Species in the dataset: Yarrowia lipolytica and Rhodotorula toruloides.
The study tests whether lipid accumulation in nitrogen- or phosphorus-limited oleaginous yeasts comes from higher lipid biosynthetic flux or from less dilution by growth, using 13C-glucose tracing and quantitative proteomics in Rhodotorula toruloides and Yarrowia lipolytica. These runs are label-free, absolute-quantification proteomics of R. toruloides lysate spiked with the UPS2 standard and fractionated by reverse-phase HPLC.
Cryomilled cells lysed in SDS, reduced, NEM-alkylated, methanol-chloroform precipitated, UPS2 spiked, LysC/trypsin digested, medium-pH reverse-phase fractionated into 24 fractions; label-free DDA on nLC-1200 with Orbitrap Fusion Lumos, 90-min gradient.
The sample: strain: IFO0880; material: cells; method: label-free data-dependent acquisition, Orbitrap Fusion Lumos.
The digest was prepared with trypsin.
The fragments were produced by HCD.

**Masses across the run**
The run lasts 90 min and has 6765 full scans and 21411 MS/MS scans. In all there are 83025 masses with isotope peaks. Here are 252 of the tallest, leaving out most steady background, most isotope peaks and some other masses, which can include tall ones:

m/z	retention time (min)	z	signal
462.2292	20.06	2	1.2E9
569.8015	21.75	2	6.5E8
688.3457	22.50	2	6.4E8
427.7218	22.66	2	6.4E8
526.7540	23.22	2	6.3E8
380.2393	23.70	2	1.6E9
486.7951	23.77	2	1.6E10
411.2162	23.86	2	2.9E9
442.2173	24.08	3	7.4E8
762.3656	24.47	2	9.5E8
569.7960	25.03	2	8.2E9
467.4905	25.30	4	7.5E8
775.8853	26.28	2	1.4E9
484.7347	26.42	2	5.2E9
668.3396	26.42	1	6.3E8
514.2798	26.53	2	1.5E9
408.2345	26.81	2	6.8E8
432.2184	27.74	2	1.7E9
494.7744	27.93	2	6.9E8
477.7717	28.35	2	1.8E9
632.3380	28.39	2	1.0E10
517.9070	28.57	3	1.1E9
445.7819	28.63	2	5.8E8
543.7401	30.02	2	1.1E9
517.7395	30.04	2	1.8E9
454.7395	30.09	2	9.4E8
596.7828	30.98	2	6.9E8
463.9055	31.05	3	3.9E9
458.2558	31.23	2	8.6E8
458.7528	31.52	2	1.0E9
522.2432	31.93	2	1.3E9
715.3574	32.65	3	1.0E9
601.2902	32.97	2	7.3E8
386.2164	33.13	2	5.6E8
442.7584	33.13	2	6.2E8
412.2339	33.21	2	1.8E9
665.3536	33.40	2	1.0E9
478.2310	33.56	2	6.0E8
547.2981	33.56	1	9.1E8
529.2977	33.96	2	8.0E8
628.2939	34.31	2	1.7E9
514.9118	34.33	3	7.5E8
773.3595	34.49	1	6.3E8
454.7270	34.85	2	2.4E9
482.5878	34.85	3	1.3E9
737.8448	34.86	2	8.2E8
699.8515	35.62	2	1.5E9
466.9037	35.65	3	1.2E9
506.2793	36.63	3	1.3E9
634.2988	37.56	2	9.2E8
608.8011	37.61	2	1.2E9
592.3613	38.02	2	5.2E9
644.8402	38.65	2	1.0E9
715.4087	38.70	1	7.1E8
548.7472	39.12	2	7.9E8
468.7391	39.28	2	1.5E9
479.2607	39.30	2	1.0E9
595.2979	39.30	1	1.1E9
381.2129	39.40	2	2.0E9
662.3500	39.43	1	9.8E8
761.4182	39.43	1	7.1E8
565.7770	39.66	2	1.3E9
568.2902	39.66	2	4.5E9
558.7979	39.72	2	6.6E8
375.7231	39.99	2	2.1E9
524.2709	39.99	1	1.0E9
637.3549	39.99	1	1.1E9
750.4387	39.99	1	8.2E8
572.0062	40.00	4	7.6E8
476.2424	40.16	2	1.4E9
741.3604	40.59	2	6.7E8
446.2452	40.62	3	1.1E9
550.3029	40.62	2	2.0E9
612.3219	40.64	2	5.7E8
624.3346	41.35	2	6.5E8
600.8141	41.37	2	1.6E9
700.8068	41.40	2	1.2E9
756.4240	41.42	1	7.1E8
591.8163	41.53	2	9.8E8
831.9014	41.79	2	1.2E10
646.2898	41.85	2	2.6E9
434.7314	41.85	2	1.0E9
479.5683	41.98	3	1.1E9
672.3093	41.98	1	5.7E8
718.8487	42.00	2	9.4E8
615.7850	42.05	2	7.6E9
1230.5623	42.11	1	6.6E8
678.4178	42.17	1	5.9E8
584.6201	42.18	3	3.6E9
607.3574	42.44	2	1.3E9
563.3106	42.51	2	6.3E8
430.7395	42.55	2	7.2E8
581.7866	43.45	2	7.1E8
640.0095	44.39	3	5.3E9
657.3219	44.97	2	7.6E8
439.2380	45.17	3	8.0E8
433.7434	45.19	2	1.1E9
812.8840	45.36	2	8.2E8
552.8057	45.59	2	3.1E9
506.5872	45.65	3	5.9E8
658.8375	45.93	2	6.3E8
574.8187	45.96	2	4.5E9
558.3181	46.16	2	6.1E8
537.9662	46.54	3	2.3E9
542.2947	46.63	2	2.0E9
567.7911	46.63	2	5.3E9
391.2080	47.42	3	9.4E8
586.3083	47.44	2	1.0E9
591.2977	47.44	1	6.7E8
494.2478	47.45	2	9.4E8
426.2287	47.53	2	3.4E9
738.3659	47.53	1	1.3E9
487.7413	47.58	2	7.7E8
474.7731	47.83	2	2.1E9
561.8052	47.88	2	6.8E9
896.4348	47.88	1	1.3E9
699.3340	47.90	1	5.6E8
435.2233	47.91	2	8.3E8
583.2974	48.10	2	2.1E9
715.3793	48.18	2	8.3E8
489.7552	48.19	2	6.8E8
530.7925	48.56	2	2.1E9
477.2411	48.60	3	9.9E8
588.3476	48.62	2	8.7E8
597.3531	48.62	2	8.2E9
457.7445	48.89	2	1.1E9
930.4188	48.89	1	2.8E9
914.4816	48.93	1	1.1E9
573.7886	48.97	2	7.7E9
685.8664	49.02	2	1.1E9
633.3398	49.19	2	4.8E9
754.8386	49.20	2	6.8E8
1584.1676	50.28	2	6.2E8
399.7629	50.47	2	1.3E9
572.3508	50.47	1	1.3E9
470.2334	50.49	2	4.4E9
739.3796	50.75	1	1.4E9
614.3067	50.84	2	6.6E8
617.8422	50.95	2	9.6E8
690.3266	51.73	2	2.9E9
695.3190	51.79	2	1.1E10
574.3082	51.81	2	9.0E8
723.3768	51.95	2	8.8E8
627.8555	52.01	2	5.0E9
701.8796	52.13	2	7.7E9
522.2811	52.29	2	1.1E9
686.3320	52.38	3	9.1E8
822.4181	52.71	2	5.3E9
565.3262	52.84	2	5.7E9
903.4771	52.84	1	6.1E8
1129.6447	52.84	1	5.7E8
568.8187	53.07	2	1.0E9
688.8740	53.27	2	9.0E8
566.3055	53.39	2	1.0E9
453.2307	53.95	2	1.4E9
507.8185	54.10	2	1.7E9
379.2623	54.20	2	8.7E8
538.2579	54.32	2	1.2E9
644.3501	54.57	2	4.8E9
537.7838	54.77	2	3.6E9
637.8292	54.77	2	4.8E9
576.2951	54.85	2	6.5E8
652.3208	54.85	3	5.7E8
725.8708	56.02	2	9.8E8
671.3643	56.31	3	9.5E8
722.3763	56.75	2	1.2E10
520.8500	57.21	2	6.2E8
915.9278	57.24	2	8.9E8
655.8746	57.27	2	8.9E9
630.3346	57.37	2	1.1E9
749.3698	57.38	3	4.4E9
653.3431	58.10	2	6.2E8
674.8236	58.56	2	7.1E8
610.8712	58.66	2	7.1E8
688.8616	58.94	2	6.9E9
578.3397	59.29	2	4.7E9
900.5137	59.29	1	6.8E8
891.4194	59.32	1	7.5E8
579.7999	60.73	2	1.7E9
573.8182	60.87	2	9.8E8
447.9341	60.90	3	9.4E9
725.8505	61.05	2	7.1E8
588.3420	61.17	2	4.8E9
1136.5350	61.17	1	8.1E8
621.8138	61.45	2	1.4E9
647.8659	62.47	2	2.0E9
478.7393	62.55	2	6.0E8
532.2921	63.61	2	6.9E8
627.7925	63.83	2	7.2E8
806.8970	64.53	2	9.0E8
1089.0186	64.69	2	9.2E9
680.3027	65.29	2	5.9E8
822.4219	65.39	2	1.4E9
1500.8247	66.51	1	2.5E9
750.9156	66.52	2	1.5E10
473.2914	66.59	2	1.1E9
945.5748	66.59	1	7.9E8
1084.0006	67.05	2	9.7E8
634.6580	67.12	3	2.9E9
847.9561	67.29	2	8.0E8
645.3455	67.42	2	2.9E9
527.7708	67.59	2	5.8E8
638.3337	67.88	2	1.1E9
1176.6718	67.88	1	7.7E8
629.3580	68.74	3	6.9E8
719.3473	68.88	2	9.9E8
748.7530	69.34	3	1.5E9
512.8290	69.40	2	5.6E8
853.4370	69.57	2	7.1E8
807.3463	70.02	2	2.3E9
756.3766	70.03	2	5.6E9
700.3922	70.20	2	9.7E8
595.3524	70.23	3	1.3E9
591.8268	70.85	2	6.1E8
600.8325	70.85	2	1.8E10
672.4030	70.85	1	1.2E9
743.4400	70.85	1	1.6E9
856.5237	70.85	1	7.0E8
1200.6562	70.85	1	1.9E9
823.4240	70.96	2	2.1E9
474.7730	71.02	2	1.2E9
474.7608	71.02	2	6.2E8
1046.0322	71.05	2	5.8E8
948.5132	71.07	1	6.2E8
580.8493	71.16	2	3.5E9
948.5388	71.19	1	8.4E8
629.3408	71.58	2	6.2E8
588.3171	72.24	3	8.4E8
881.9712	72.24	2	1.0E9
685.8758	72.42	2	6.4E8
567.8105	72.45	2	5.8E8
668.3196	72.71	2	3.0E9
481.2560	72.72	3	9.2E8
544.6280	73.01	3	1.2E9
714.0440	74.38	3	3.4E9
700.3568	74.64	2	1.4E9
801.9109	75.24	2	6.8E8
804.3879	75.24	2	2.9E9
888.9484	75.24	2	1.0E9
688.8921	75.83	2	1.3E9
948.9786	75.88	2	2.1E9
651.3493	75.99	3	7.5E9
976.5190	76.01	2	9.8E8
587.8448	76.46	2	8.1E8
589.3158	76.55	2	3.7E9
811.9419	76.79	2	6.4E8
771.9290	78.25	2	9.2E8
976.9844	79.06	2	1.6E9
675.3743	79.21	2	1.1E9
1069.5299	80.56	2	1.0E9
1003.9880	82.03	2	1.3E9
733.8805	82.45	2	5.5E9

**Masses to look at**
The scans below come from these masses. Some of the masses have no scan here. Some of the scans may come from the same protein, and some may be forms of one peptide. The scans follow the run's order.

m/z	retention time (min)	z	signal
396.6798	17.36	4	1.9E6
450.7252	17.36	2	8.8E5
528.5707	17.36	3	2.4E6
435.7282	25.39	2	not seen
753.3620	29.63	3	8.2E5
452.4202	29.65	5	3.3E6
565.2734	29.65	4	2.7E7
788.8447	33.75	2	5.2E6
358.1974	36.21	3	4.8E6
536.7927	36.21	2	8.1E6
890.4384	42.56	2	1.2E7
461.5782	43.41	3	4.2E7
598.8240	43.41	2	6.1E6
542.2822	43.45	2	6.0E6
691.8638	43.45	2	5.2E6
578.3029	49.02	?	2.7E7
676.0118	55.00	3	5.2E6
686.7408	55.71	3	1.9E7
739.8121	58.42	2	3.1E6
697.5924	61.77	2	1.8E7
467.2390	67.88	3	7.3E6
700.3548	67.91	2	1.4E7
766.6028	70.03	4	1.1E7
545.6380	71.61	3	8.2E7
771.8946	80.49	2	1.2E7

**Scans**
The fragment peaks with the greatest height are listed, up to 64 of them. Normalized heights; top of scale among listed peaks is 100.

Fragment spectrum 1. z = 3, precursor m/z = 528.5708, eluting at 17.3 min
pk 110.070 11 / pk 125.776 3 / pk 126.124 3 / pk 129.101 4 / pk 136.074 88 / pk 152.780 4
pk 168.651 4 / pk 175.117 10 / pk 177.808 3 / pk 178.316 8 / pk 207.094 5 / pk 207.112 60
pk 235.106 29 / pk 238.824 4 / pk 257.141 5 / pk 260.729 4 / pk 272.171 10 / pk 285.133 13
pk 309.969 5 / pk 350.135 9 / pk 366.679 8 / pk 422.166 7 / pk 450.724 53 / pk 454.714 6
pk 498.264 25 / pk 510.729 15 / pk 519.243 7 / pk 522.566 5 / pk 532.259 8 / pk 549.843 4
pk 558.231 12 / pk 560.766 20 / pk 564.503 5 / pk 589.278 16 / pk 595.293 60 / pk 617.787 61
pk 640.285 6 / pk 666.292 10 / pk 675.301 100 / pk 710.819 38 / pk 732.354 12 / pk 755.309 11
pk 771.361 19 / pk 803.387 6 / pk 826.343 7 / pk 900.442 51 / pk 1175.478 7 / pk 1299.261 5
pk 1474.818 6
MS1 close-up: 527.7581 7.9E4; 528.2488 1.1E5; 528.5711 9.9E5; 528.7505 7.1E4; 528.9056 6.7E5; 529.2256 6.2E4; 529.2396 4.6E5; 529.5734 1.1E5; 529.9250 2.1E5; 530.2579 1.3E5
Call: YADGGGYPAHPHADR
Estimated confidence: very strong
From: Uncharacterized protein (FGENESH: predicted gene_2.683, A0A0K3C9V5)
Marked peaks: immonium H 110.070, immonium Y 136.074, y1 175.117, a2 207.112, b2 235.106, b3 350.135, y6²⁺ 366.679, y8²⁺ 450.724, prec-H2O³⁺ 522.566, y9²⁺ 532.259, y10²⁺ 560.766, y11²⁺ 589.278, y5 595.293, y12²⁺ 617.787, y13-H2O²⁺ 666.292, y13²⁺ 675.301, y14²⁺ 710.819, y6 732.354, y7 803.387, y8 900.442

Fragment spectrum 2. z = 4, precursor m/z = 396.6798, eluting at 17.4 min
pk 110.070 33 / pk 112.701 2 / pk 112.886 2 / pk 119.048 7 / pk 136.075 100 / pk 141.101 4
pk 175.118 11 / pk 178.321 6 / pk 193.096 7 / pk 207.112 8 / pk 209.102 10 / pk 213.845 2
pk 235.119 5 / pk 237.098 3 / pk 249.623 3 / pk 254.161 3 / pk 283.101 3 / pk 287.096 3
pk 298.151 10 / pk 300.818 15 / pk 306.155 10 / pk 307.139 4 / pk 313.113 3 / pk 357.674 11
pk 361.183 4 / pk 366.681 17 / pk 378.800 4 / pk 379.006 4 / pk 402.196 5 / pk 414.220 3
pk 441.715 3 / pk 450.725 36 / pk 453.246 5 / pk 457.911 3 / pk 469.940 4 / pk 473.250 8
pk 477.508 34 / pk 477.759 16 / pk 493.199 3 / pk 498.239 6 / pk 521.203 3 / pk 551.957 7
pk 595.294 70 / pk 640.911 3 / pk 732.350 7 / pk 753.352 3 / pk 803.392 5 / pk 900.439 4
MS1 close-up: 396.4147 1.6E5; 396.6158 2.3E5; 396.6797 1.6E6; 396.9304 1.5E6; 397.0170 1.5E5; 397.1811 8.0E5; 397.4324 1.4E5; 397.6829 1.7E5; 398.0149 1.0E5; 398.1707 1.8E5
The same neutral mass as scan 1, in a different charge state and at about the same time. Recurring here: scan 1's y1, y5, y6, y6²⁺, y7, y8 and y8²⁺.
Call: YADGGGYPAHPHADR
Estimated confidence: very strong
From: Uncharacterized protein (FGENESH: predicted gene_2.683, A0A0K3C9V5)
Marked peaks: immonium H 110.070, immonium Y 136.075, y1 175.118, a2 207.112, internal-AH 209.102, internal-HP 235.119, y4²⁺ 249.623, internal-DGGG 287.096, y5²⁺ 298.151, y8³⁺ 300.818, internal-PAH 306.155, y6-H2O²⁺ 357.674, y3 361.183, y6²⁺ 366.681, y7²⁺ 402.196, y8-H2O²⁺ 441.715, y8²⁺ 450.725, a6 493.199, y4 498.239, b6 521.203, y5 595.294, y6 732.350, y7 803.392, y8 900.439

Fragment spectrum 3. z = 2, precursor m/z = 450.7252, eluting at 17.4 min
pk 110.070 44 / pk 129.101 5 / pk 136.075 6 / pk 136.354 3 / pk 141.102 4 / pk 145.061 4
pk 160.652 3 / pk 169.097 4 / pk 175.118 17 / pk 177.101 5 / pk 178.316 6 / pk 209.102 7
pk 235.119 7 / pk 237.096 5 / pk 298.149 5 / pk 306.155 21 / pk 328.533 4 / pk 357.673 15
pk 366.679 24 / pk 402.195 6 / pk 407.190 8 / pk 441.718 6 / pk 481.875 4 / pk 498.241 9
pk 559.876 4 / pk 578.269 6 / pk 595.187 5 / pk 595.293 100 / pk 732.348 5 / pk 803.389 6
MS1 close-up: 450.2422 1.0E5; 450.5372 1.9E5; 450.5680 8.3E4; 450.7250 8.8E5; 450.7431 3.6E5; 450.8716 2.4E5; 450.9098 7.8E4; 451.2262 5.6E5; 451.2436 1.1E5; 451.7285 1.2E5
Relative to scan 2, this peptide measures about 683.25 Da lighter. The two peak together, so the shorter may have broken off the longer in the ion source. Shared peaks include scan 2's y1, y4, y5, y5²⁺, y6, y6²⁺, y7 and y7²⁺.
Call: PAHPHADR
Estimated confidence: very strong
From: Uncharacterized protein (FGENESH: predicted gene_2.683, A0A0K3C9V5)
Marked peaks: immonium H 110.070, a2 141.102, b2 169.097, y1 175.118, internal-AH 209.102, internal-HP 235.119, y5²⁺ 298.149, b3 306.155, y6-H2O²⁺ 357.673, y6²⁺ 366.679, y7²⁺ 402.195, prec-H2O²⁺ 441.718, y4 498.241, y5-NH3 578.269, y5 595.293, y6 732.348, y7 803.389

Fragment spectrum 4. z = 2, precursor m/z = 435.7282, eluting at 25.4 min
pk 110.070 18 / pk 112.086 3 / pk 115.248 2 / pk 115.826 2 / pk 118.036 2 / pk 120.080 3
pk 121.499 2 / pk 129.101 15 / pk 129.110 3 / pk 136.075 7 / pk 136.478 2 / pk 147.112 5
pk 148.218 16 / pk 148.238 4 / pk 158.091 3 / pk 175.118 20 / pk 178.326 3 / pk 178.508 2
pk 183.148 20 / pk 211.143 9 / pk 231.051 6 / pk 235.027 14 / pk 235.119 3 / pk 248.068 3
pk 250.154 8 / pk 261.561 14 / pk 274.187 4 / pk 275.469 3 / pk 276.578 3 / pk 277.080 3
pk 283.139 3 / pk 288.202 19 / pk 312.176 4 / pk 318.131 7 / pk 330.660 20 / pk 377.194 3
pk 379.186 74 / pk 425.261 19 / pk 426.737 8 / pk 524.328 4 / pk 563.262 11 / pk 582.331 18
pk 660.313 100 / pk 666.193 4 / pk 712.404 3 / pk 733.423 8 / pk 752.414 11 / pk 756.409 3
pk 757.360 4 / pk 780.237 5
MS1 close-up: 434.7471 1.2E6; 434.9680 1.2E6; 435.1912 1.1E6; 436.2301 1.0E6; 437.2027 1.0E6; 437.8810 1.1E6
Call: LPPGEAMR
Estimated confidence: strong
From: BY PROTMAP: gi|647401616|emb|CDR47978.1| RHTO0S15e04522g1_1 [Rhodosporidium toruloides] (FGENESH: predicted gene_7.352, A0A0K3CLL9)
Marked peaks: immonium R-NH3 112.086, y1-NH3 158.091, y1 175.118, a2 183.148, b2 211.143, y6²⁺ 330.660, y3 377.194, y7²⁺ 379.186, y5 563.262, y6 660.313, y7 757.360

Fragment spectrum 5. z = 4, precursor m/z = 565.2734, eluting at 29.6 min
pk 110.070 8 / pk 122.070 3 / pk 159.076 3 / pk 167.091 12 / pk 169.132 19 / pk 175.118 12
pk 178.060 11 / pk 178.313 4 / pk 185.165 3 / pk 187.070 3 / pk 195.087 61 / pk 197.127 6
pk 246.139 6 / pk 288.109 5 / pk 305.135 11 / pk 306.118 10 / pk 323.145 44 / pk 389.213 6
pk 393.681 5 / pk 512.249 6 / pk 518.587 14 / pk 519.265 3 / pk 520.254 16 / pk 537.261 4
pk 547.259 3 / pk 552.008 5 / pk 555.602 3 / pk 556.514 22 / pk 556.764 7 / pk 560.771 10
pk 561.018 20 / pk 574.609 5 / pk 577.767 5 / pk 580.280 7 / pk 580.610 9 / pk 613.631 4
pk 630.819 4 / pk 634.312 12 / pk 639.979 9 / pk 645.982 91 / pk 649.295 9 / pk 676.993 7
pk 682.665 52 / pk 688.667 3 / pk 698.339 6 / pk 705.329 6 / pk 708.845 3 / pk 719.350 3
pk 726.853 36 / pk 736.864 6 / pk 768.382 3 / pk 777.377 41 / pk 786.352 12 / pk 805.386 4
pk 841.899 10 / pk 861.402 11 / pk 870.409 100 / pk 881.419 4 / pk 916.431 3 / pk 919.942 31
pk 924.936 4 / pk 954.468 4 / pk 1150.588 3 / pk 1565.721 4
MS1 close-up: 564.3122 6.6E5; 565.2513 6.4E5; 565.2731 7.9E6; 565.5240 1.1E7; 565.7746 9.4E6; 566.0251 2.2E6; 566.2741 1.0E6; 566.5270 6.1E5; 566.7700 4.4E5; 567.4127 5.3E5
Call: GHQPVGETGQIRPDHEMVDR
Estimated confidence: very strong
From: PH domain-containing protein (AAT19DRAFT_10204, A0A2T0A013)
Marked peaks: immonium H 110.070, internal-TG 159.076, a2 167.091, internal-PV-CO 169.132, y1 175.118, internal-GE 187.070, b2 195.087, internal-PV 197.127, b3-H2O 305.135, b3-NH3 306.118, b3 323.145, y3 389.213, y6²⁺ 393.681, y13³⁺ 518.587, b5 519.265, y4 520.254, b15³⁺ 537.261, prec-H2O⁴⁺ 560.771, prec-NH3⁴⁺ 561.018, y9²⁺ 577.767, b16³⁺ 580.280, y15³⁺ 580.610, y16³⁺ 613.631, b12²⁺ 630.819, y10²⁺ 634.312, y17³⁺ 645.982, y5 649.295, y18³⁺ 688.667, y11²⁺ 698.339, b7 705.329, y12²⁺ 726.853, b14²⁺ 736.864, y13²⁺ 777.377, y6 786.352, b15²⁺ 805.386, y14²⁺ 841.899, b16-NH3²⁺ 861.402, y15²⁺ 870.409, y16²⁺ 919.942

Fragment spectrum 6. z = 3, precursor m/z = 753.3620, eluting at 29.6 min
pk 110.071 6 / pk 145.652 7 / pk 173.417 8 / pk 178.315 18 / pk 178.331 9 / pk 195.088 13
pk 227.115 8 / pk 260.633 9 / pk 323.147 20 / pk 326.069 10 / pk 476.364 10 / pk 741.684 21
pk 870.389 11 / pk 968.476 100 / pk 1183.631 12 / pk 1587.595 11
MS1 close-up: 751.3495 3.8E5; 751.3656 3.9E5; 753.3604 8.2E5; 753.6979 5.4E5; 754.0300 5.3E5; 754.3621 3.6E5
Call: GHQPVGETGQIRPDHEMVDR
Estimated confidence: weak
From: PH domain-containing protein (AAT19DRAFT_10204, A0A2T0A013), if the peptide is right
Marked peaks: immonium H 110.071, b2 195.088, y4²⁺ 260.633, b3 323.147, y17²⁺ 968.476

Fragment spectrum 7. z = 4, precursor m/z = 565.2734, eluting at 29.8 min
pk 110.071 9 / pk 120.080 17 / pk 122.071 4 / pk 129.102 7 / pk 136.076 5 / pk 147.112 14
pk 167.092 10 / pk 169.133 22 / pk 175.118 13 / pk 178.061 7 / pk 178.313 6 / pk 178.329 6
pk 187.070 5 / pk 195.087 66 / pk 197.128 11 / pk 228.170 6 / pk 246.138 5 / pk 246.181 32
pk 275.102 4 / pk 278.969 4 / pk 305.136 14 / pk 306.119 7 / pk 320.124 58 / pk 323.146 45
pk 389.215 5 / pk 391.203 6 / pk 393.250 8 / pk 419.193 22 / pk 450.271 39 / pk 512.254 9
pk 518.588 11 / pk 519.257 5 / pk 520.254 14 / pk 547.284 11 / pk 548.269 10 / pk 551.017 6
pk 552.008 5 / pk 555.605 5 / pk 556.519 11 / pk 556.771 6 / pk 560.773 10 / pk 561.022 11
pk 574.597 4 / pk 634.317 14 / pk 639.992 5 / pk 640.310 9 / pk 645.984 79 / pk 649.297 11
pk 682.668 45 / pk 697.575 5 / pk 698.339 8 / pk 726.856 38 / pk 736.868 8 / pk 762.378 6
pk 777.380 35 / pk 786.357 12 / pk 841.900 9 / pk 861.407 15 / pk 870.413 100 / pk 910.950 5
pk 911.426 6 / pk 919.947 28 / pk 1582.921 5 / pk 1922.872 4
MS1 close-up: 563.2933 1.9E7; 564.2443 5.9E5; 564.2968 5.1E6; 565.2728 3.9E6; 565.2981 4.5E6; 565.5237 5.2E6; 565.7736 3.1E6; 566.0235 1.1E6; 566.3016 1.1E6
Same precursor as scan 5 and at about the same time. Recurring here: scan 5's y11²⁺, y12²⁺, y13²⁺, y13³⁺, y14²⁺, y15²⁺, y16²⁺ and y17³⁺.
Call: GHQPVGETGQIRPDHEMVDR
Estimated confidence: very strong
From: PH domain-containing protein (AAT19DRAFT_10204, A0A2T0A013)
Marked peaks: immonium H 110.071, a2 167.092, internal-PV-CO 169.133, y1 175.118, internal-GE 187.070, b2 195.087, internal-PV 197.128, b3-H2O 305.136, b3-NH3 306.119, b3 323.146, y3 389.215, y13³⁺ 518.588, y4 520.254, y19⁴⁺ 551.017, prec-H2O⁴⁺ 560.773, prec-NH3⁴⁺ 561.022, y10²⁺ 634.317, y17³⁺ 645.984, y5 649.297, y11²⁺ 698.339, y12²⁺ 726.856, b14²⁺ 736.868, y13²⁺ 777.380, y6 786.357, y14²⁺ 841.900, b16-NH3²⁺ 861.407, y15²⁺ 870.413, y16-H2O²⁺ 910.950, y16-NH3²⁺ 911.426, y16²⁺ 919.947

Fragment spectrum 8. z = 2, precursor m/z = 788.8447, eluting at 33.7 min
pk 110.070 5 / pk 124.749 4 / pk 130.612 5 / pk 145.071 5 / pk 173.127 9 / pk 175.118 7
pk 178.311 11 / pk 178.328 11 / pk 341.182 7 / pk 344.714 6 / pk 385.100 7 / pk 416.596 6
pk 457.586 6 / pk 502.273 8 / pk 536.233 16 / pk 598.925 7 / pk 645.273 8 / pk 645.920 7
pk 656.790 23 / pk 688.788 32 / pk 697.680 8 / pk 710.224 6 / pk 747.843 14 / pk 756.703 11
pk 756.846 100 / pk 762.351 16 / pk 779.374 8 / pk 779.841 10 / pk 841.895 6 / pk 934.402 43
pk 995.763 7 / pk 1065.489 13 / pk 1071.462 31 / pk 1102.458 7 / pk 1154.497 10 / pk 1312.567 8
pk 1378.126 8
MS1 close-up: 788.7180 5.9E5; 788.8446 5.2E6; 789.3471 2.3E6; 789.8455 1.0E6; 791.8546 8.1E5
Call: no confident match

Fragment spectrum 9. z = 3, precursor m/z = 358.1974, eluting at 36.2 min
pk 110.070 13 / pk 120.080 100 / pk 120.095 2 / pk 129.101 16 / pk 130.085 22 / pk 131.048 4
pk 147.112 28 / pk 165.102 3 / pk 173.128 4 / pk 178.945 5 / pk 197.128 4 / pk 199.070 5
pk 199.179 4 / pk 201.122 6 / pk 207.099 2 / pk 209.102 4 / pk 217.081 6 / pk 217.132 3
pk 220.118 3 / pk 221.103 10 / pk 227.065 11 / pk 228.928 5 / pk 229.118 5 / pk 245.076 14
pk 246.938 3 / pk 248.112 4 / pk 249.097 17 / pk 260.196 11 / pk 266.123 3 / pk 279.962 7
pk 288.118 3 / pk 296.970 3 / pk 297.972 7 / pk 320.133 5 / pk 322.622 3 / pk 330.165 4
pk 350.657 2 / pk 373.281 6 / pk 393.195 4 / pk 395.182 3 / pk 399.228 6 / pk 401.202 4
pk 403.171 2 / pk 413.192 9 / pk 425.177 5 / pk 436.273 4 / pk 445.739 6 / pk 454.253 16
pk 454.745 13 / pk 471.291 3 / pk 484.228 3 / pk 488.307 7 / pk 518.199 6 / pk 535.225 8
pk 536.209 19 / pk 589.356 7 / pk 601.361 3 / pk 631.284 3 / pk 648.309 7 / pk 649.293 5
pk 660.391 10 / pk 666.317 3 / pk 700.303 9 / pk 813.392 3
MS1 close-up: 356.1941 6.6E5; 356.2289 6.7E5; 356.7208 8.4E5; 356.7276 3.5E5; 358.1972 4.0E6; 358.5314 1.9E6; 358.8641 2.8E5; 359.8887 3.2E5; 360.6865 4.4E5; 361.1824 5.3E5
Call: FQHATDLIK
Estimated confidence: very strong
From: BY PROTMAP: gi|647401616|emb|CDR47978.1| RHTO0S15e04522g1_1 [Rhodosporidium toruloides] (FGENESH: predicted gene_7.352, A0A0K3CLL9)
Marked peaks: immonium H 110.070, immonium F 120.080, y1-H2O 129.101, y1-NH3 130.085, y1 147.112, internal-TD-H2O 199.070, internal-DL-CO 201.122, b3²⁺ 207.099, internal-HA 209.102, internal-TD 217.081, internal-DL 229.118, y2 260.196, internal-QH 266.123, internal-ATD 288.118, internal-TDL 330.165, b6²⁺ 350.657, y3 373.281, b3-H2O 395.182, y7²⁺ 399.228, internal-ATDL 401.202, b3 413.192, internal-HATD 425.177, y8-H2O²⁺ 454.253, y8-NH3²⁺ 454.745, b4 484.228, y4 488.307, y5 589.356, y6 660.391, b6 700.303, b7 813.392

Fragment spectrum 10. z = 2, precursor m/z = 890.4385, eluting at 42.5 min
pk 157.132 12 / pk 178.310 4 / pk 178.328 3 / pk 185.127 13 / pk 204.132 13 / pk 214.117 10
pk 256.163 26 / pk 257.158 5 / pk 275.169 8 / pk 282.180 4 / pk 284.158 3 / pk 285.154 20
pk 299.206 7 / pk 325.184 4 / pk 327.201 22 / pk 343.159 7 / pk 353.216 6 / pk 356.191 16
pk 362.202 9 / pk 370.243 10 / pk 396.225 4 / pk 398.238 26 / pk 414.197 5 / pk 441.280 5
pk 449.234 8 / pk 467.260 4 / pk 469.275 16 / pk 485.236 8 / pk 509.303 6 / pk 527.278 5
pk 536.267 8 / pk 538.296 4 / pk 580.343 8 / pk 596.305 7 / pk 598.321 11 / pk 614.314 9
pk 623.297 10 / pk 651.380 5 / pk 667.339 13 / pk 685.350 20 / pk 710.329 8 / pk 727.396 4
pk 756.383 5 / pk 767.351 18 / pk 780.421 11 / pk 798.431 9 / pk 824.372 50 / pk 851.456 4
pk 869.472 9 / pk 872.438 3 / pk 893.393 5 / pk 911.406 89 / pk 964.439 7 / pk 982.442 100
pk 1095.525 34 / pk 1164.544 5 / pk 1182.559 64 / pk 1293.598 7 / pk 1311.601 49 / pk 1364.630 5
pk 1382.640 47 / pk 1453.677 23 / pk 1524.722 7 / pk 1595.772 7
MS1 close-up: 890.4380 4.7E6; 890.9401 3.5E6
Call: AIAAAAESLASGGSSSSSAGK
Estimated confidence: very strong
From: FGENESH: predicted gene_7.355 protein (FGENESH: predicted gene_7.355, A0A0K3CEG2)
Marked peaks: a2 157.132, b2 185.127, y2 204.132, internal-AAA 214.117, b3 256.163, y3-H2O 257.158, y3 275.169, internal-AAAA 285.154, a4 299.206, b4 327.201, internal-AAAE 343.159, y4 362.202, a5 370.243, b5 398.238, a6 441.280, y5 449.234, b6 469.275, y6 536.267, b7 598.321, y7 623.297, b8-H2O 667.339, b8 685.350, y8 710.329, y9 767.351, b9-H2O 780.421, b9 798.431, y10 824.372, b10-H2O 851.456, b10 869.472, y11-H2O 893.393, y11 911.406, y12-H2O 964.439, y12 982.442, y13 1095.525, y14-H2O 1164.544, y14 1182.559, y15-H2O 1293.598, y15 1311.601, y16-H2O 1364.630, y16 1382.640, y17 1453.677, y18 1524.722

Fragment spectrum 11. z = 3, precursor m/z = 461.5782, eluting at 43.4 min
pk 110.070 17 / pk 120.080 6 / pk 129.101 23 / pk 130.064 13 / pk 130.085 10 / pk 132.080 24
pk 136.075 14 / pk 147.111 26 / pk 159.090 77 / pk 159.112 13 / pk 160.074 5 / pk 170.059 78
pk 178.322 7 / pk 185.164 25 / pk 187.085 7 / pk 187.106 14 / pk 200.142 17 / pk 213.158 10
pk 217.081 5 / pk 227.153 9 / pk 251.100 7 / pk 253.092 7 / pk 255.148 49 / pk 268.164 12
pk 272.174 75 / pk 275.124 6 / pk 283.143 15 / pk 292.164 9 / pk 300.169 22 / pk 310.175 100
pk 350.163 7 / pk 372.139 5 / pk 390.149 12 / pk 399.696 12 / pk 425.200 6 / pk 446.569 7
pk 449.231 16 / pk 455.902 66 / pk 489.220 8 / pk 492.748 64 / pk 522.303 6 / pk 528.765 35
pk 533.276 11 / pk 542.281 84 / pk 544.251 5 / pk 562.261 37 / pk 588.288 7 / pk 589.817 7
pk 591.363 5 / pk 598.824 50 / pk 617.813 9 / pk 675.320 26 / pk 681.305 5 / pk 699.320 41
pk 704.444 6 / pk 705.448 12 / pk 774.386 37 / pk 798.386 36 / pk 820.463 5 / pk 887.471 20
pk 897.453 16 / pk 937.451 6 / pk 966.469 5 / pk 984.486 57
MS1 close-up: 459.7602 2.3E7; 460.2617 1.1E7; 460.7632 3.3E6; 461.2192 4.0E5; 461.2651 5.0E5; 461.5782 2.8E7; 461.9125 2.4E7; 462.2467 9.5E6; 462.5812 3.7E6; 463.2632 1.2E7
Call: WLVSVVHHDYK
Estimated confidence: very strong
From: BY PROTMAP: gi|647401616|emb|CDR47978.1| RHTO0S15e04522g1_1 [Rhodosporidium toruloides] (FGENESH: predicted gene_7.352, A0A0K3CLL9)
Marked peaks: immonium H 110.070, y1-H2O 129.101, y1-NH3 130.085, immonium Y 136.075, y1 147.111, immonium W 159.090, internal-VS-CO 159.112, internal-LV-CO 185.164, internal-VS 187.106, internal-LV 213.158, internal-HD 253.092, a2 272.174, internal-HH 275.124, y2-H2O 292.164, b2 300.169, y2 310.175, y5²⁺ 350.163, internal-HHD 390.149, y6²⁺ 399.696, y3 425.200, y7²⁺ 449.231, prec-NH3³⁺ 455.902, internal-VHHD 489.220, y8²⁺ 492.748, y9-H2O²⁺ 533.276, y9²⁺ 542.281, y4-H2O 544.251, y4 562.261, y10-H2O²⁺ 589.817, y10²⁺ 598.824, y5-H2O 681.305, y5 699.320, y6 798.386, y7 897.453, y8-H2O 966.469, y8 984.486

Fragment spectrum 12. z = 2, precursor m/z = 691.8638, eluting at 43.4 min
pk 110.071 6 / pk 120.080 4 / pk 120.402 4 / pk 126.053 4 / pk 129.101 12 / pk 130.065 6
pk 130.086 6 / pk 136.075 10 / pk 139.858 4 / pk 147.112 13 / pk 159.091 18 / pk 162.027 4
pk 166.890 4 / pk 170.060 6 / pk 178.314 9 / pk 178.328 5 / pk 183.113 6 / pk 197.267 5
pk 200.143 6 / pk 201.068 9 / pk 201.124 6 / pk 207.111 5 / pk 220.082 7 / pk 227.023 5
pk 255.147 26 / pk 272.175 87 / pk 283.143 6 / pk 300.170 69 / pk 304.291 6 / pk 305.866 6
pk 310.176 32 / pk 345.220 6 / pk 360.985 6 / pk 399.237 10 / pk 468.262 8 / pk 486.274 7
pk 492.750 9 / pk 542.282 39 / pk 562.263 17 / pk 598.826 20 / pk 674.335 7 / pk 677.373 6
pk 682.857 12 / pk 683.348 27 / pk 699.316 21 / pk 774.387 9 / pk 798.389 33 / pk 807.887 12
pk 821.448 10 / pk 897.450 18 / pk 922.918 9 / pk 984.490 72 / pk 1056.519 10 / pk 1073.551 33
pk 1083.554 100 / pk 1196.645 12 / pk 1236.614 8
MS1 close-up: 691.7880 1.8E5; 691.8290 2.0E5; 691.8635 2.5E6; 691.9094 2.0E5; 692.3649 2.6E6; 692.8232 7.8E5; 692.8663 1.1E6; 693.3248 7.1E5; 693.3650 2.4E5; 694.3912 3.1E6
The same neutral mass as scan 11, at another charge and at about the same time. The peaks in common include that scan's y4, y5, y6, y7, y8, y8²⁺, y9²⁺ and y10²⁺.
Call: WLVSVVHHDYK
Estimated confidence: very strong
From: BY PROTMAP: gi|647401616|emb|CDR47978.1| RHTO0S15e04522g1_1 [Rhodosporidium toruloides] (FGENESH: predicted gene_7.352, A0A0K3CLL9)
Marked peaks: immonium H 110.071, y1-H2O 129.101, y1-NH3 130.086, immonium Y 136.075, y1 147.112, immonium W 159.091, a2 272.175, b2 300.170, y2 310.176, b3 399.237, b4-H2O 468.262, b4 486.274, y8²⁺ 492.750, y9²⁺ 542.282, y4 562.263, y10²⁺ 598.826, prec-H2O²⁺ 682.857, prec-NH3²⁺ 683.348, y5 699.316, y6 798.389, y7 897.450, y8 984.490, b9 1073.551, y9 1083.554, y10 1196.645, b10 1236.614

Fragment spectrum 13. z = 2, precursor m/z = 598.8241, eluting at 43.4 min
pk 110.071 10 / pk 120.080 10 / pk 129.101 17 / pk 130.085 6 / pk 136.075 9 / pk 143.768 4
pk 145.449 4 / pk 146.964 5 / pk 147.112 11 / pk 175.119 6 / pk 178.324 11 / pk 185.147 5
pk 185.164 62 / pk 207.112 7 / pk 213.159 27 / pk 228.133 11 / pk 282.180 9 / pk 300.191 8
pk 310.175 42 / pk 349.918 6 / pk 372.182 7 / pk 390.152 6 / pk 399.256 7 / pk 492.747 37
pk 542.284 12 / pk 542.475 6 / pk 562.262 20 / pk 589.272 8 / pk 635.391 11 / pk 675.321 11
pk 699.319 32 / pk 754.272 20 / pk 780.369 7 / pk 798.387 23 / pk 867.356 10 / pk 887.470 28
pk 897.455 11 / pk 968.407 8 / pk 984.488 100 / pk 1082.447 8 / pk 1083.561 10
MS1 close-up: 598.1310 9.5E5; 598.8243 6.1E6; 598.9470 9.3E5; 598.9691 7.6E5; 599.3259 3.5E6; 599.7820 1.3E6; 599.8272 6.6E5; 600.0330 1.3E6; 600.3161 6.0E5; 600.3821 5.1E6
Relative to scan 11, this peptide measures about 186.08 Da lighter. The two peak together, so the shorter may have broken off the longer in the ion source. Recurring here: that scan's y2, y4, y5, y6, y7, y8, y8²⁺ and y9²⁺.
Call: LVSVVHHDYK
Estimated confidence: very strong
From: BY PROTMAP: gi|647401616|emb|CDR47978.1| RHTO0S15e04522g1_1 [Rhodosporidium toruloides] (FGENESH: predicted gene_7.352, A0A0K3CLL9)
Marked peaks: immonium H 110.071, y1-H2O 129.101, y1-NH3 130.085, immonium Y 136.075, y1 147.112, a2 185.164, b2 213.159, b3-H2O 282.180, b3 300.191, y2 310.175, internal-HHD 390.152, b4 399.256, y8²⁺ 492.747, y9²⁺ 542.284, y4 562.262, b6 635.391, y5 699.319, y6-H2O 780.369, y6 798.387, b8 887.470, y7 897.455, y8 984.488, y9 1083.561

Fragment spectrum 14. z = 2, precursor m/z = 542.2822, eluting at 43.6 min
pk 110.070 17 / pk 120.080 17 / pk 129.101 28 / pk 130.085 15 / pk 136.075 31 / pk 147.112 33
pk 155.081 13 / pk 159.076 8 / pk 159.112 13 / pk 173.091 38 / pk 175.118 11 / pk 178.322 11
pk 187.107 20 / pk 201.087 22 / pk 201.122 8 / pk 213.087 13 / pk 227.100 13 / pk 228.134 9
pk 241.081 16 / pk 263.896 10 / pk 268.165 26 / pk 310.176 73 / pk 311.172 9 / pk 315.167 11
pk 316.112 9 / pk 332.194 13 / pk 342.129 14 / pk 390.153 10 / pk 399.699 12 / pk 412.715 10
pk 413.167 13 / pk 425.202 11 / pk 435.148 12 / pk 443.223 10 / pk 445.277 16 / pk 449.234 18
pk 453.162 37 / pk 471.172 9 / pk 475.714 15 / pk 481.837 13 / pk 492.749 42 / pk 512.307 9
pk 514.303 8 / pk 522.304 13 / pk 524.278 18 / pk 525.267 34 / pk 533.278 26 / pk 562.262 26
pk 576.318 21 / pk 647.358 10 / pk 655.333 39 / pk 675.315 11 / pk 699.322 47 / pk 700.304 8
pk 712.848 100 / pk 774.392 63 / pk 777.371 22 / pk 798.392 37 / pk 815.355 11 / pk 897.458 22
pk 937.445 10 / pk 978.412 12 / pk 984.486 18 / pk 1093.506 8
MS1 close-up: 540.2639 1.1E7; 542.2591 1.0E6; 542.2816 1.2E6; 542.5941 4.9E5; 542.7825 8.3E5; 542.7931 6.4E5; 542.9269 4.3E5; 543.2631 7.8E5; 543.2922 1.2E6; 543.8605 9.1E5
Relative to scan 13, the neutral mass is about 113.08 Da lighter. The peaks in common include scan 13's y1, y2, y4, y5, y6, y7, y8 and y8²⁺. Shifted by that mass: scan 13's b3 to 187.107 (b2 here), b6 to 522.304 (b5 here), b8 to 774.392 (b7 here).
Call: VSVVHHDYK
Estimated confidence: very strong
From: BY PROTMAP: gi|647401616|emb|CDR47978.1| RHTO0S15e04522g1_1 [Rhodosporidium toruloides] (FGENESH: predicted gene_7.352, A0A0K3CLL9)
Marked peaks: immonium H 110.070, y1-H2O 129.101, y1-NH3 130.085, immonium Y 136.075, y1 147.112, a2 159.112, b2 187.107, b3-H2O 268.165, y2 310.176, internal-HHD 390.153, y6²⁺ 399.699, y3 425.202, y7²⁺ 449.234, y8²⁺ 492.749, b5 522.304, prec-H2O²⁺ 533.278, y4 562.262, y5 699.322, b7 774.392, y6 798.392, y7 897.458, b8 937.445, y8 984.486

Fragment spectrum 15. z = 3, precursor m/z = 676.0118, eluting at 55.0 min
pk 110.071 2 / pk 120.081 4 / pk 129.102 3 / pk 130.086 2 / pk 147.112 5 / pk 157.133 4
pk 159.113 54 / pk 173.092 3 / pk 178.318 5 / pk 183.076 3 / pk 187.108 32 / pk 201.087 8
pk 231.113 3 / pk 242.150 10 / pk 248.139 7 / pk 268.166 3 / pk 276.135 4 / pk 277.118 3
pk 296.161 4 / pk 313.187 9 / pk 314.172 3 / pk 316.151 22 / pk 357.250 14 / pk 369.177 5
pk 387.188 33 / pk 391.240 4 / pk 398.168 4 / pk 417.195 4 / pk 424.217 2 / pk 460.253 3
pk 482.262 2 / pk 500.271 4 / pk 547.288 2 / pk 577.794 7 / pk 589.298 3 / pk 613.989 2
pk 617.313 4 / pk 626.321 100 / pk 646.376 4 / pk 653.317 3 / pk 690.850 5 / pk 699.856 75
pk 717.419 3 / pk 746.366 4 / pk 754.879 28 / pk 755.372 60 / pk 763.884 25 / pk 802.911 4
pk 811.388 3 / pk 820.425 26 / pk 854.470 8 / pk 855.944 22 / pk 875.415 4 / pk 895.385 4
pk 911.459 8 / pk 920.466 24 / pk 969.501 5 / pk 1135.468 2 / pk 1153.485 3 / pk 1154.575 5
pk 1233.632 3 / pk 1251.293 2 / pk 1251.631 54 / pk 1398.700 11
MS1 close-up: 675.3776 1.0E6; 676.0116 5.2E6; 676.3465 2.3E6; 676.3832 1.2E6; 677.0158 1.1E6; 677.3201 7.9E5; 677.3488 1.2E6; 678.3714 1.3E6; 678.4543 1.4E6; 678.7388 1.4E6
Call: SVEAIQFPGQN[+0.9840]HASTTPLK
Estimated confidence: strong
From: PH domain-containing protein (AAT19DRAFT_10204, A0A2T0A013)
Marked peaks: immonium H 110.071, immonium F 120.081, y1-H2O 129.102, y1-NH3 130.086, y1 147.112, a2 159.113, internal-EA-CO 173.092, internal-EA-H2O 183.076, b2 187.108, internal-EA 201.087, internal-IQ 242.150, internal-QF-CO 248.139, internal-QF 276.135, internal-EAI-H2O 296.161, internal-AIQ 313.187, internal-EAI 314.172, b3 316.151, y3 357.250, b4-H2O 369.177, b4 387.188, internal-PGQN[+0.9840] 398.168, internal-AIQF 460.253, b5-H2O 482.262, b5 500.271, y11²⁺ 577.794, y12-H2O²⁺ 617.313, y12²⁺ 626.321, y6 646.376, y13-H2O²⁺ 690.850, y13²⁺ 699.856, y7 717.419, y14-H2O²⁺ 754.879, y14-NH3²⁺ 755.372, y14²⁺ 763.884, y15²⁺ 820.425, y8 854.470, y16²⁺ 855.944, b17-NH3²⁺ 875.415, b9-H2O 911.459, y17²⁺ 920.466, y9 969.501, y11 1154.575, y12-H2O 1233.632, y12 1251.631, y13 1398.700

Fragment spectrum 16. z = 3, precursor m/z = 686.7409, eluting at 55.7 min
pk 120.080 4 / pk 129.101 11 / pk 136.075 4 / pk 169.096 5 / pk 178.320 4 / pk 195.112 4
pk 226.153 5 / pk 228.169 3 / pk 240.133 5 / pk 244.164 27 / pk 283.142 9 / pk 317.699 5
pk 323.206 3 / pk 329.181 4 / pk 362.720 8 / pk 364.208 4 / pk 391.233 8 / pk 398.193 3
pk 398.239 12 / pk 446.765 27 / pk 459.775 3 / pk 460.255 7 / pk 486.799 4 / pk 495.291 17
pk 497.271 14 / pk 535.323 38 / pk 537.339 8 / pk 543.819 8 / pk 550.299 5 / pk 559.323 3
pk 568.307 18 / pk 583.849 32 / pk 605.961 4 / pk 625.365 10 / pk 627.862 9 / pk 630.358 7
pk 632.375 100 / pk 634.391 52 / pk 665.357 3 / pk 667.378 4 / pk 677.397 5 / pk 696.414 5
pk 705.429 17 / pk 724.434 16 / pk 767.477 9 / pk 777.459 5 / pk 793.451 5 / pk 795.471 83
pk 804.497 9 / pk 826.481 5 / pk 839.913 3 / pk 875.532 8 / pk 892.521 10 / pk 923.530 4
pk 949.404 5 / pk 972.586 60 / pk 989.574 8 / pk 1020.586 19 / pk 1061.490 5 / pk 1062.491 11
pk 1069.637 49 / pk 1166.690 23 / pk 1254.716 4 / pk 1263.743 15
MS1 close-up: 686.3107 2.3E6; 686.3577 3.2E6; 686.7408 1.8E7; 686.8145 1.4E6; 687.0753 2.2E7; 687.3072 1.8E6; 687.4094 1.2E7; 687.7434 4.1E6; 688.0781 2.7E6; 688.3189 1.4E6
Call: KVPAASAVAPPPPAVAPPPVPK
Estimated confidence: very strong
From: Uncharacterized protein (FGENESH: predicted gene_8.30, A0A0K3CF39)
Marked peaks: y1-H2O 129.101, internal-PA 169.096, internal-PP 195.112, y2-H2O 226.153, b2 228.169, internal-PAA 240.133, y2 244.164, y6²⁺ 317.699, internal-ASAV 329.181, b8²⁺ 362.720, internal-PPPV 391.233, b9²⁺ 398.239, b10²⁺ 446.765, internal-PPPPA 460.255, y10²⁺ 486.799, b11²⁺ 495.291, internal-PAASAV 497.271, y11²⁺ 535.323, y5 537.339, b12²⁺ 543.819, internal-PPPPAV 559.323, y12²⁺ 583.849, b7 625.365, b14²⁺ 627.862, y13²⁺ 632.375, y6 634.391, b15²⁺ 677.397, y7 705.429, b8 724.434, a9 767.477, b9-H2O 777.459, b9 795.471, y8 804.497, y9 875.532, b10 892.521, y10 972.586, b11 989.574, y11 1069.637, y12 1166.690, b14 1254.716, y13 1263.743

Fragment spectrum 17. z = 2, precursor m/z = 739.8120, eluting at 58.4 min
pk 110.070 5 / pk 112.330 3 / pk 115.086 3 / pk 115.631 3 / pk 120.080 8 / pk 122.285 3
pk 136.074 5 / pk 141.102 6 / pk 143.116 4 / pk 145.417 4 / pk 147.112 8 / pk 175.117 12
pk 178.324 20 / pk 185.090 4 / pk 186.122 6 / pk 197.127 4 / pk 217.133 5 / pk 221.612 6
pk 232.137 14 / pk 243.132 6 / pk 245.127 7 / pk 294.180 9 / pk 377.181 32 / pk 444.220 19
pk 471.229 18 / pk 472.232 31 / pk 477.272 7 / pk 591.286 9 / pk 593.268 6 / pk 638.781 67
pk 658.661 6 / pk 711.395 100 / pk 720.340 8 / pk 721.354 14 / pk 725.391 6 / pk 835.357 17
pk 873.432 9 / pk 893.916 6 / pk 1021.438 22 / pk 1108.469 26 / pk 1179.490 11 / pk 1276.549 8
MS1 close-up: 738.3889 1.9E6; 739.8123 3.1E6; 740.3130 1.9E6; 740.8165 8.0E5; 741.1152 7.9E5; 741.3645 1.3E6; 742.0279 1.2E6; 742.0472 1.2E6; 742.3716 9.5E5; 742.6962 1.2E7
Call: DSPASWDEFPN[+0.9840]GR
Estimated confidence: very strong
From: BY PROTMAP: gi|647401616|emb|CDR47978.1| RHTO0S15e04522g1_1 [Rhodosporidium toruloides] (FGENESH: predicted gene_7.352, A0A0K3CLL9)
Marked peaks: immonium F 120.080, y1 175.117, y2 232.137, y4 444.220, y5 591.286, y11²⁺ 638.781, y6 720.340, y7 835.357, y8 1021.438, y9 1108.469, y10 1179.490, y11 1276.549

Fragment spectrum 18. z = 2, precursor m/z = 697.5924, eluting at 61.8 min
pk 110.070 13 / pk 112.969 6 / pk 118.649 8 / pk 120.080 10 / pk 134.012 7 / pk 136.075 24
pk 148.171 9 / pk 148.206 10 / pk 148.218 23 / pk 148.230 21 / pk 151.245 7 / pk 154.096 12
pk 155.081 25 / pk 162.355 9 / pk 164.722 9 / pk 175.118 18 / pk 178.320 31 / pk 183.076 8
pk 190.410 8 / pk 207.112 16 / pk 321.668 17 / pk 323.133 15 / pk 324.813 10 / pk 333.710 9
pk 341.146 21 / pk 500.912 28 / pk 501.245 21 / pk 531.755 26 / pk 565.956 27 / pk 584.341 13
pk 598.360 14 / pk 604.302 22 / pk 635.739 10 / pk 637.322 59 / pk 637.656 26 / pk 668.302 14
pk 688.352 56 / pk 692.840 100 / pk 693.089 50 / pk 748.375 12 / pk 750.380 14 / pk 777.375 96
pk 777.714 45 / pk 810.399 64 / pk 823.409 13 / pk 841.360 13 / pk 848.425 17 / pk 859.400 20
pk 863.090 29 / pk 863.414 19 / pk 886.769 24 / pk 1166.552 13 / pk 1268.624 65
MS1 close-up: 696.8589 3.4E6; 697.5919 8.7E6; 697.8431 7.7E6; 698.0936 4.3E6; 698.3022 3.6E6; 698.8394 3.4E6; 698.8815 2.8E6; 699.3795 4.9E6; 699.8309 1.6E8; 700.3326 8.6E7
Call: unassigned

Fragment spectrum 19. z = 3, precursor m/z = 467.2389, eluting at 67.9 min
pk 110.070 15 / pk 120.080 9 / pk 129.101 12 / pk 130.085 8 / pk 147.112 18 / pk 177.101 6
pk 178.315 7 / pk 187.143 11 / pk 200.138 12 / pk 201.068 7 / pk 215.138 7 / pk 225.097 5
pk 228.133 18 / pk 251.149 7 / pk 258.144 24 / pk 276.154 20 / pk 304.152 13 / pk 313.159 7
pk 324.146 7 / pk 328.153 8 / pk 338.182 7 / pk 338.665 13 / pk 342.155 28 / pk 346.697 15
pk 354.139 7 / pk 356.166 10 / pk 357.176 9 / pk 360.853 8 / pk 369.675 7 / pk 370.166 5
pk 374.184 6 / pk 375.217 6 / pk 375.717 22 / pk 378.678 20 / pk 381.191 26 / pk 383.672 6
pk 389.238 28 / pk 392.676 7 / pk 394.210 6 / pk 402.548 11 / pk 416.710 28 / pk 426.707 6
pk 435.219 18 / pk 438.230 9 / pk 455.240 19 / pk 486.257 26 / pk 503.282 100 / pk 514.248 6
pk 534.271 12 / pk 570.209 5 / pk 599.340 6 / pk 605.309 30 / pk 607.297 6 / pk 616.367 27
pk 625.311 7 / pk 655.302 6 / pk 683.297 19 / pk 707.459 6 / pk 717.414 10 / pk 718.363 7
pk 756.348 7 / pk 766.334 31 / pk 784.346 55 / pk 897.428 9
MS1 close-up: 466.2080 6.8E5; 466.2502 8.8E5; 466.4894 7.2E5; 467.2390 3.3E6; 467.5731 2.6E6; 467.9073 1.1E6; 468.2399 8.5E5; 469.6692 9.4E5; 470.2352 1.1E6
Call: GFHLC[+125.0477]TLNLEK
Estimated confidence: very strong
From: BY PROTMAP: gi|647401616|emb|CDR47978.1| RHTO0S15e04522g1_1 [Rhodosporidium toruloides] (FGENESH: predicted gene_7.352, A0A0K3CLL9)
Marked peaks: immonium H 110.070, immonium F 120.080, y1-H2O 129.101, y1-NH3 130.085, y1 147.112, a2 177.101, internal-TL-CO 187.143, internal-LN-CO 200.138, internal-TL 215.138, internal-LN 228.133, internal-HL 251.149, y2-H2O 258.144, y2 276.154, b3-H2O 324.146, b3 342.155, internal-NLE 357.176, b6-H2O²⁺ 383.672, y3 389.238, b6²⁺ 392.676, b4 455.240, y4-NH3 486.257, y4 503.282, y5-NH3 599.340, y5 616.367, a5 655.302, b5 683.297, y6 717.414, a6 756.348, b6-H2O 766.334, b6 784.346, b7 897.428

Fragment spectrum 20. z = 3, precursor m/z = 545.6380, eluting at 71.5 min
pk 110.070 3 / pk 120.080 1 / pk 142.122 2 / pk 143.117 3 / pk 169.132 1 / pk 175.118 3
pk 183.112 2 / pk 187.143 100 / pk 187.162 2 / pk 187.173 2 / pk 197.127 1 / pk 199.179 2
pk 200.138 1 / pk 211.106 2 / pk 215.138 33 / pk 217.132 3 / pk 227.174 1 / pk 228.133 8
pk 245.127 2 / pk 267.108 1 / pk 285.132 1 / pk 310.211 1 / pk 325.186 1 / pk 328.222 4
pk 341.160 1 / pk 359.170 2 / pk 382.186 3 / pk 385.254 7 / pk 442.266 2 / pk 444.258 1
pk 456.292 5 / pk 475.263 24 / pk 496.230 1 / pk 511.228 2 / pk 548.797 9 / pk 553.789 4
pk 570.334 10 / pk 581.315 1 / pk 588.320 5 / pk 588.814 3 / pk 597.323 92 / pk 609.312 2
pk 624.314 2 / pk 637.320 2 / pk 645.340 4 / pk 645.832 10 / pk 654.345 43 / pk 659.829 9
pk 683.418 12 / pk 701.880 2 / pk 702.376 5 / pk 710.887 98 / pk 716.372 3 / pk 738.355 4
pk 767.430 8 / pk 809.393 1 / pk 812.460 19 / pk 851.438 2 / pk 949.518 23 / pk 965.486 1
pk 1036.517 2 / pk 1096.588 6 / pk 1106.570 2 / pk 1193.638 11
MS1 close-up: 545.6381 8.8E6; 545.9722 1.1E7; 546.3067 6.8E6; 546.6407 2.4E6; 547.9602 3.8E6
Call: TLLNPFHELNAPIR
Estimated confidence: very strong
From: BY PROTMAP: gi|342319697|gb|EGU11644.1| Transport protein particle complex subunit [Rhodotorula glutinis ATCC 204091] (FGENESH: predicted gene_6.333, A0A0K3CG99)
Marked peaks: immonium H 110.070, immonium F 120.080, y1 175.118, a2 187.143, b2-H2O 197.127, internal-LL-CO 199.179, internal-LN-CO 200.138, b2 215.138, internal-PF-CO 217.132, internal-LL 227.174, internal-LN 228.133, internal-PF 245.127, internal-HE 267.108, internal-FH 285.132, b3-H2O 310.211, internal-LNP 325.186, b3 328.222, internal-NPF 359.170, internal-PFH 382.186, y3 385.254, b4 442.266, y4 456.292, y8²⁺ 475.263, internal-NPFH 496.230, internal-PFHE 511.228, y9²⁺ 548.797, y5 570.334, y10-H2O²⁺ 588.320, y10-NH3²⁺ 588.814, y10²⁺ 597.323, internal-PFHEL 624.314, y11-H2O²⁺ 645.340, y11-NH3²⁺ 645.832, y11²⁺ 654.345, y6 683.418, y12-H2O²⁺ 701.880, y12-NH3²⁺ 702.376, y12²⁺ 710.887, internal-PFHELN 738.355, y13²⁺ 767.430, y7 812.460, y8 949.518, y9 1096.588, y10 1193.638

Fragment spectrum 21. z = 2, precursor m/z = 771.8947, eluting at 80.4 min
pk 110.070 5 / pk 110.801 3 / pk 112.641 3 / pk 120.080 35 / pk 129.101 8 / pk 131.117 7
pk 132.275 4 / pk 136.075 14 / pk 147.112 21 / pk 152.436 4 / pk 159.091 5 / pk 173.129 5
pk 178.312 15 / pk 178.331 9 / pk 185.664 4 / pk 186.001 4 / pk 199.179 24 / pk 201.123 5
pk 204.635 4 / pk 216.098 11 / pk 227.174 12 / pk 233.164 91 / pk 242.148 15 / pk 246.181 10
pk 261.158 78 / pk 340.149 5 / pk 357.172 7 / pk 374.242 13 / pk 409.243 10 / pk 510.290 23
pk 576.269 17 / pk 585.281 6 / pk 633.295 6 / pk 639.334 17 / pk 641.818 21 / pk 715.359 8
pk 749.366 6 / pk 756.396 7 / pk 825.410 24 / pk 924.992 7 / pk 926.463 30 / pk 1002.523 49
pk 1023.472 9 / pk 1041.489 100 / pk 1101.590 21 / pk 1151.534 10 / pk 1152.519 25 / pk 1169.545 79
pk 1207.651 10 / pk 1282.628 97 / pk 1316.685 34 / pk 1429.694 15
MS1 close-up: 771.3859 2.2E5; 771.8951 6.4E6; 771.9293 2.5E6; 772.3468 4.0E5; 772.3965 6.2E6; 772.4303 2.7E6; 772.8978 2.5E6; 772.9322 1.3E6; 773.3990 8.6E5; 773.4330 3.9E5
Call: LFLQDTWETYVK
Estimated confidence: very strong
From: BY PROTMAP: gi|342319697|gb|EGU11644.1| Transport protein particle complex subunit [Rhodotorula glutinis ATCC 204091] (FGENESH: predicted gene_6.333, A0A0K3CG99)
Marked peaks: immonium F 120.080, y1-H2O 129.101, immonium Y 136.075, y1 147.112, immonium W 159.091, a2 233.164, internal-LQ 242.148, y2 246.181, b2 261.158, b3 374.242, y3 409.243, y4 510.290, y9-H2O²⁺ 576.269, y9²⁺ 585.281, y5 639.334, y10²⁺ 641.818, y11²⁺ 715.359, y6 825.410, y7 926.463, y8-H2O 1023.472, y8 1041.489, y9-H2O 1151.534, y9-NH3 1152.519, y9 1169.545, y10 1282.628, y11 1429.694

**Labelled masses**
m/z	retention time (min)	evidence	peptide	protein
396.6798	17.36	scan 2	YADGGGYPAHPHADR	Uncharacterized protein (A0A0K3C9V5)
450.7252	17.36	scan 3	PAHPHADR	Uncharacterized protein (A0A0K3C9V5)
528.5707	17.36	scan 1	YADGGGYPAHPHADR	Uncharacterized protein (A0A0K3C9V5)
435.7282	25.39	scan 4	LPPGEAMR	BY PROTMAP: gi|647401616|emb|CDR47978.1| RHTO0S15e04522g1_1 [Rhodosporidium toruloides] (A0A0K3CLL9)
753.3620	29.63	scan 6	GHQPVGETGQIRPDHEMVDR (uncertain)	PH domain-containing protein (A0A2T0A013), if the peptide is right
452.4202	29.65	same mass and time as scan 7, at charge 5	GHQPVGETGQIRPDHEMVDR	PH domain-containing protein (A0A2T0A013)
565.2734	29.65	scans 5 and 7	GHQPVGETGQIRPDHEMVDR	PH domain-containing protein (A0A2T0A013)
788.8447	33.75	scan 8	not assigned	-
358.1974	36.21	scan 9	FQHATDLIK	BY PROTMAP: gi|647401616|emb|CDR47978.1| RHTO0S15e04522g1_1 [Rhodosporidium toruloides] (A0A0K3CLL9)
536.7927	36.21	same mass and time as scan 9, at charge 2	FQHATDLIK	BY PROTMAP: gi|647401616|emb|CDR47978.1| RHTO0S15e04522g1_1 [Rhodosporidium toruloides] (A0A0K3CLL9)
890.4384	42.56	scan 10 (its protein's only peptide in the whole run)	AIAAAAESLASGGSSSSSAGK	FGENESH: predicted gene_7.355 protein (A0A0K3CEG2) (rests on one peptide)
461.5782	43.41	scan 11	WLVSVVHHDYK	BY PROTMAP: gi|647401616|emb|CDR47978.1| RHTO0S15e04522g1_1 [Rhodosporidium toruloides] (A0A0K3CLL9)
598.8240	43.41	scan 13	LVSVVHHDYK	BY PROTMAP: gi|647401616|emb|CDR47978.1| RHTO0S15e04522g1_1 [Rhodosporidium toruloides] (A0A0K3CLL9)
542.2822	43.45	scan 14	VSVVHHDYK	BY PROTMAP: gi|647401616|emb|CDR47978.1| RHTO0S15e04522g1_1 [Rhodosporidium toruloides] (A0A0K3CLL9)
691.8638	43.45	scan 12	WLVSVVHHDYK	BY PROTMAP: gi|647401616|emb|CDR47978.1| RHTO0S15e04522g1_1 [Rhodosporidium toruloides] (A0A0K3CLL9)
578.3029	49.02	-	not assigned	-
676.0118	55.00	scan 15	SVEAIQFPGQN[+0.9840]HASTTPLK	PH domain-containing protein (A0A2T0A013)
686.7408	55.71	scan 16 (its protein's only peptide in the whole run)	KVPAASAVAPPPPAVAPPPVPK	Uncharacterized protein (A0A0K3CF39) (rests on one peptide)
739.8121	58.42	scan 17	DSPASWDEFPN[+0.9840]GR	BY PROTMAP: gi|647401616|emb|CDR47978.1| RHTO0S15e04522g1_1 [Rhodosporidium toruloides] (A0A0K3CLL9)
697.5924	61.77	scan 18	not assigned	-
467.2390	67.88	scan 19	GFHLC[+125.0477]TLNLEK	BY PROTMAP: gi|647401616|emb|CDR47978.1| RHTO0S15e04522g1_1 [Rhodosporidium toruloides] (A0A0K3CLL9)
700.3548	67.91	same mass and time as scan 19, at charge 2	GFHLC[+125.0477]TLNLEK	BY PROTMAP: gi|647401616|emb|CDR47978.1| RHTO0S15e04522g1_1 [Rhodosporidium toruloides] (A0A0K3CLL9)
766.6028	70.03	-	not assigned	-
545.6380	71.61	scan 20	TLLNPFHELNAPIR	BY PROTMAP: gi|342319697|gb|EGU11644.1| Transport protein particle complex subunit [Rhodotorula glutinis ATCC 204091] (A0A0K3CG99)
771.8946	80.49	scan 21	LFLQDTWETYVK	BY PROTMAP: gi|342319697|gb|EGU11644.1| Transport protein particle complex subunit [Rhodotorula glutinis ATCC 204091] (A0A0K3CG99)

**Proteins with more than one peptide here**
- Scans 1, 2 and 3: 2 peptides of Uncharacterized protein (FGENESH: predicted gene_2.683, A0A0K3C9V5). These scans cover residues 8-22 of its 541 residues.
- Scans 4, 9, 11, 12, 13, 14, 17 and 19: 7 peptides of BY PROTMAP: gi|647401616|emb|CDR47978.1| RHTO0S15e04522g1_1 [Rhodosporidium toruloides] (FGENESH: predicted gene_7.352, A0A0K3CLL9). These scans cover residues 139-147, 283-293, 353-365, 386-393 and 594-604 of its 633 residues.
- Scans 5, 7 and 15: 2 peptides of PH domain-containing protein (AAT19DRAFT_10204, A0A2T0A013). These scans cover residues 18-37 and 293-311 of its 627 residues. Scan 6 may belong here too.
- Scans 20 and 21: 2 peptides of BY PROTMAP: gi|342319697|gb|EGU11644.1| Transport protein particle complex subunit [Rhodotorula glutinis ATCC 204091] (FGENESH: predicted gene_6.333, A0A0K3CG99). These scans cover residues 163-188 of its 204 residues.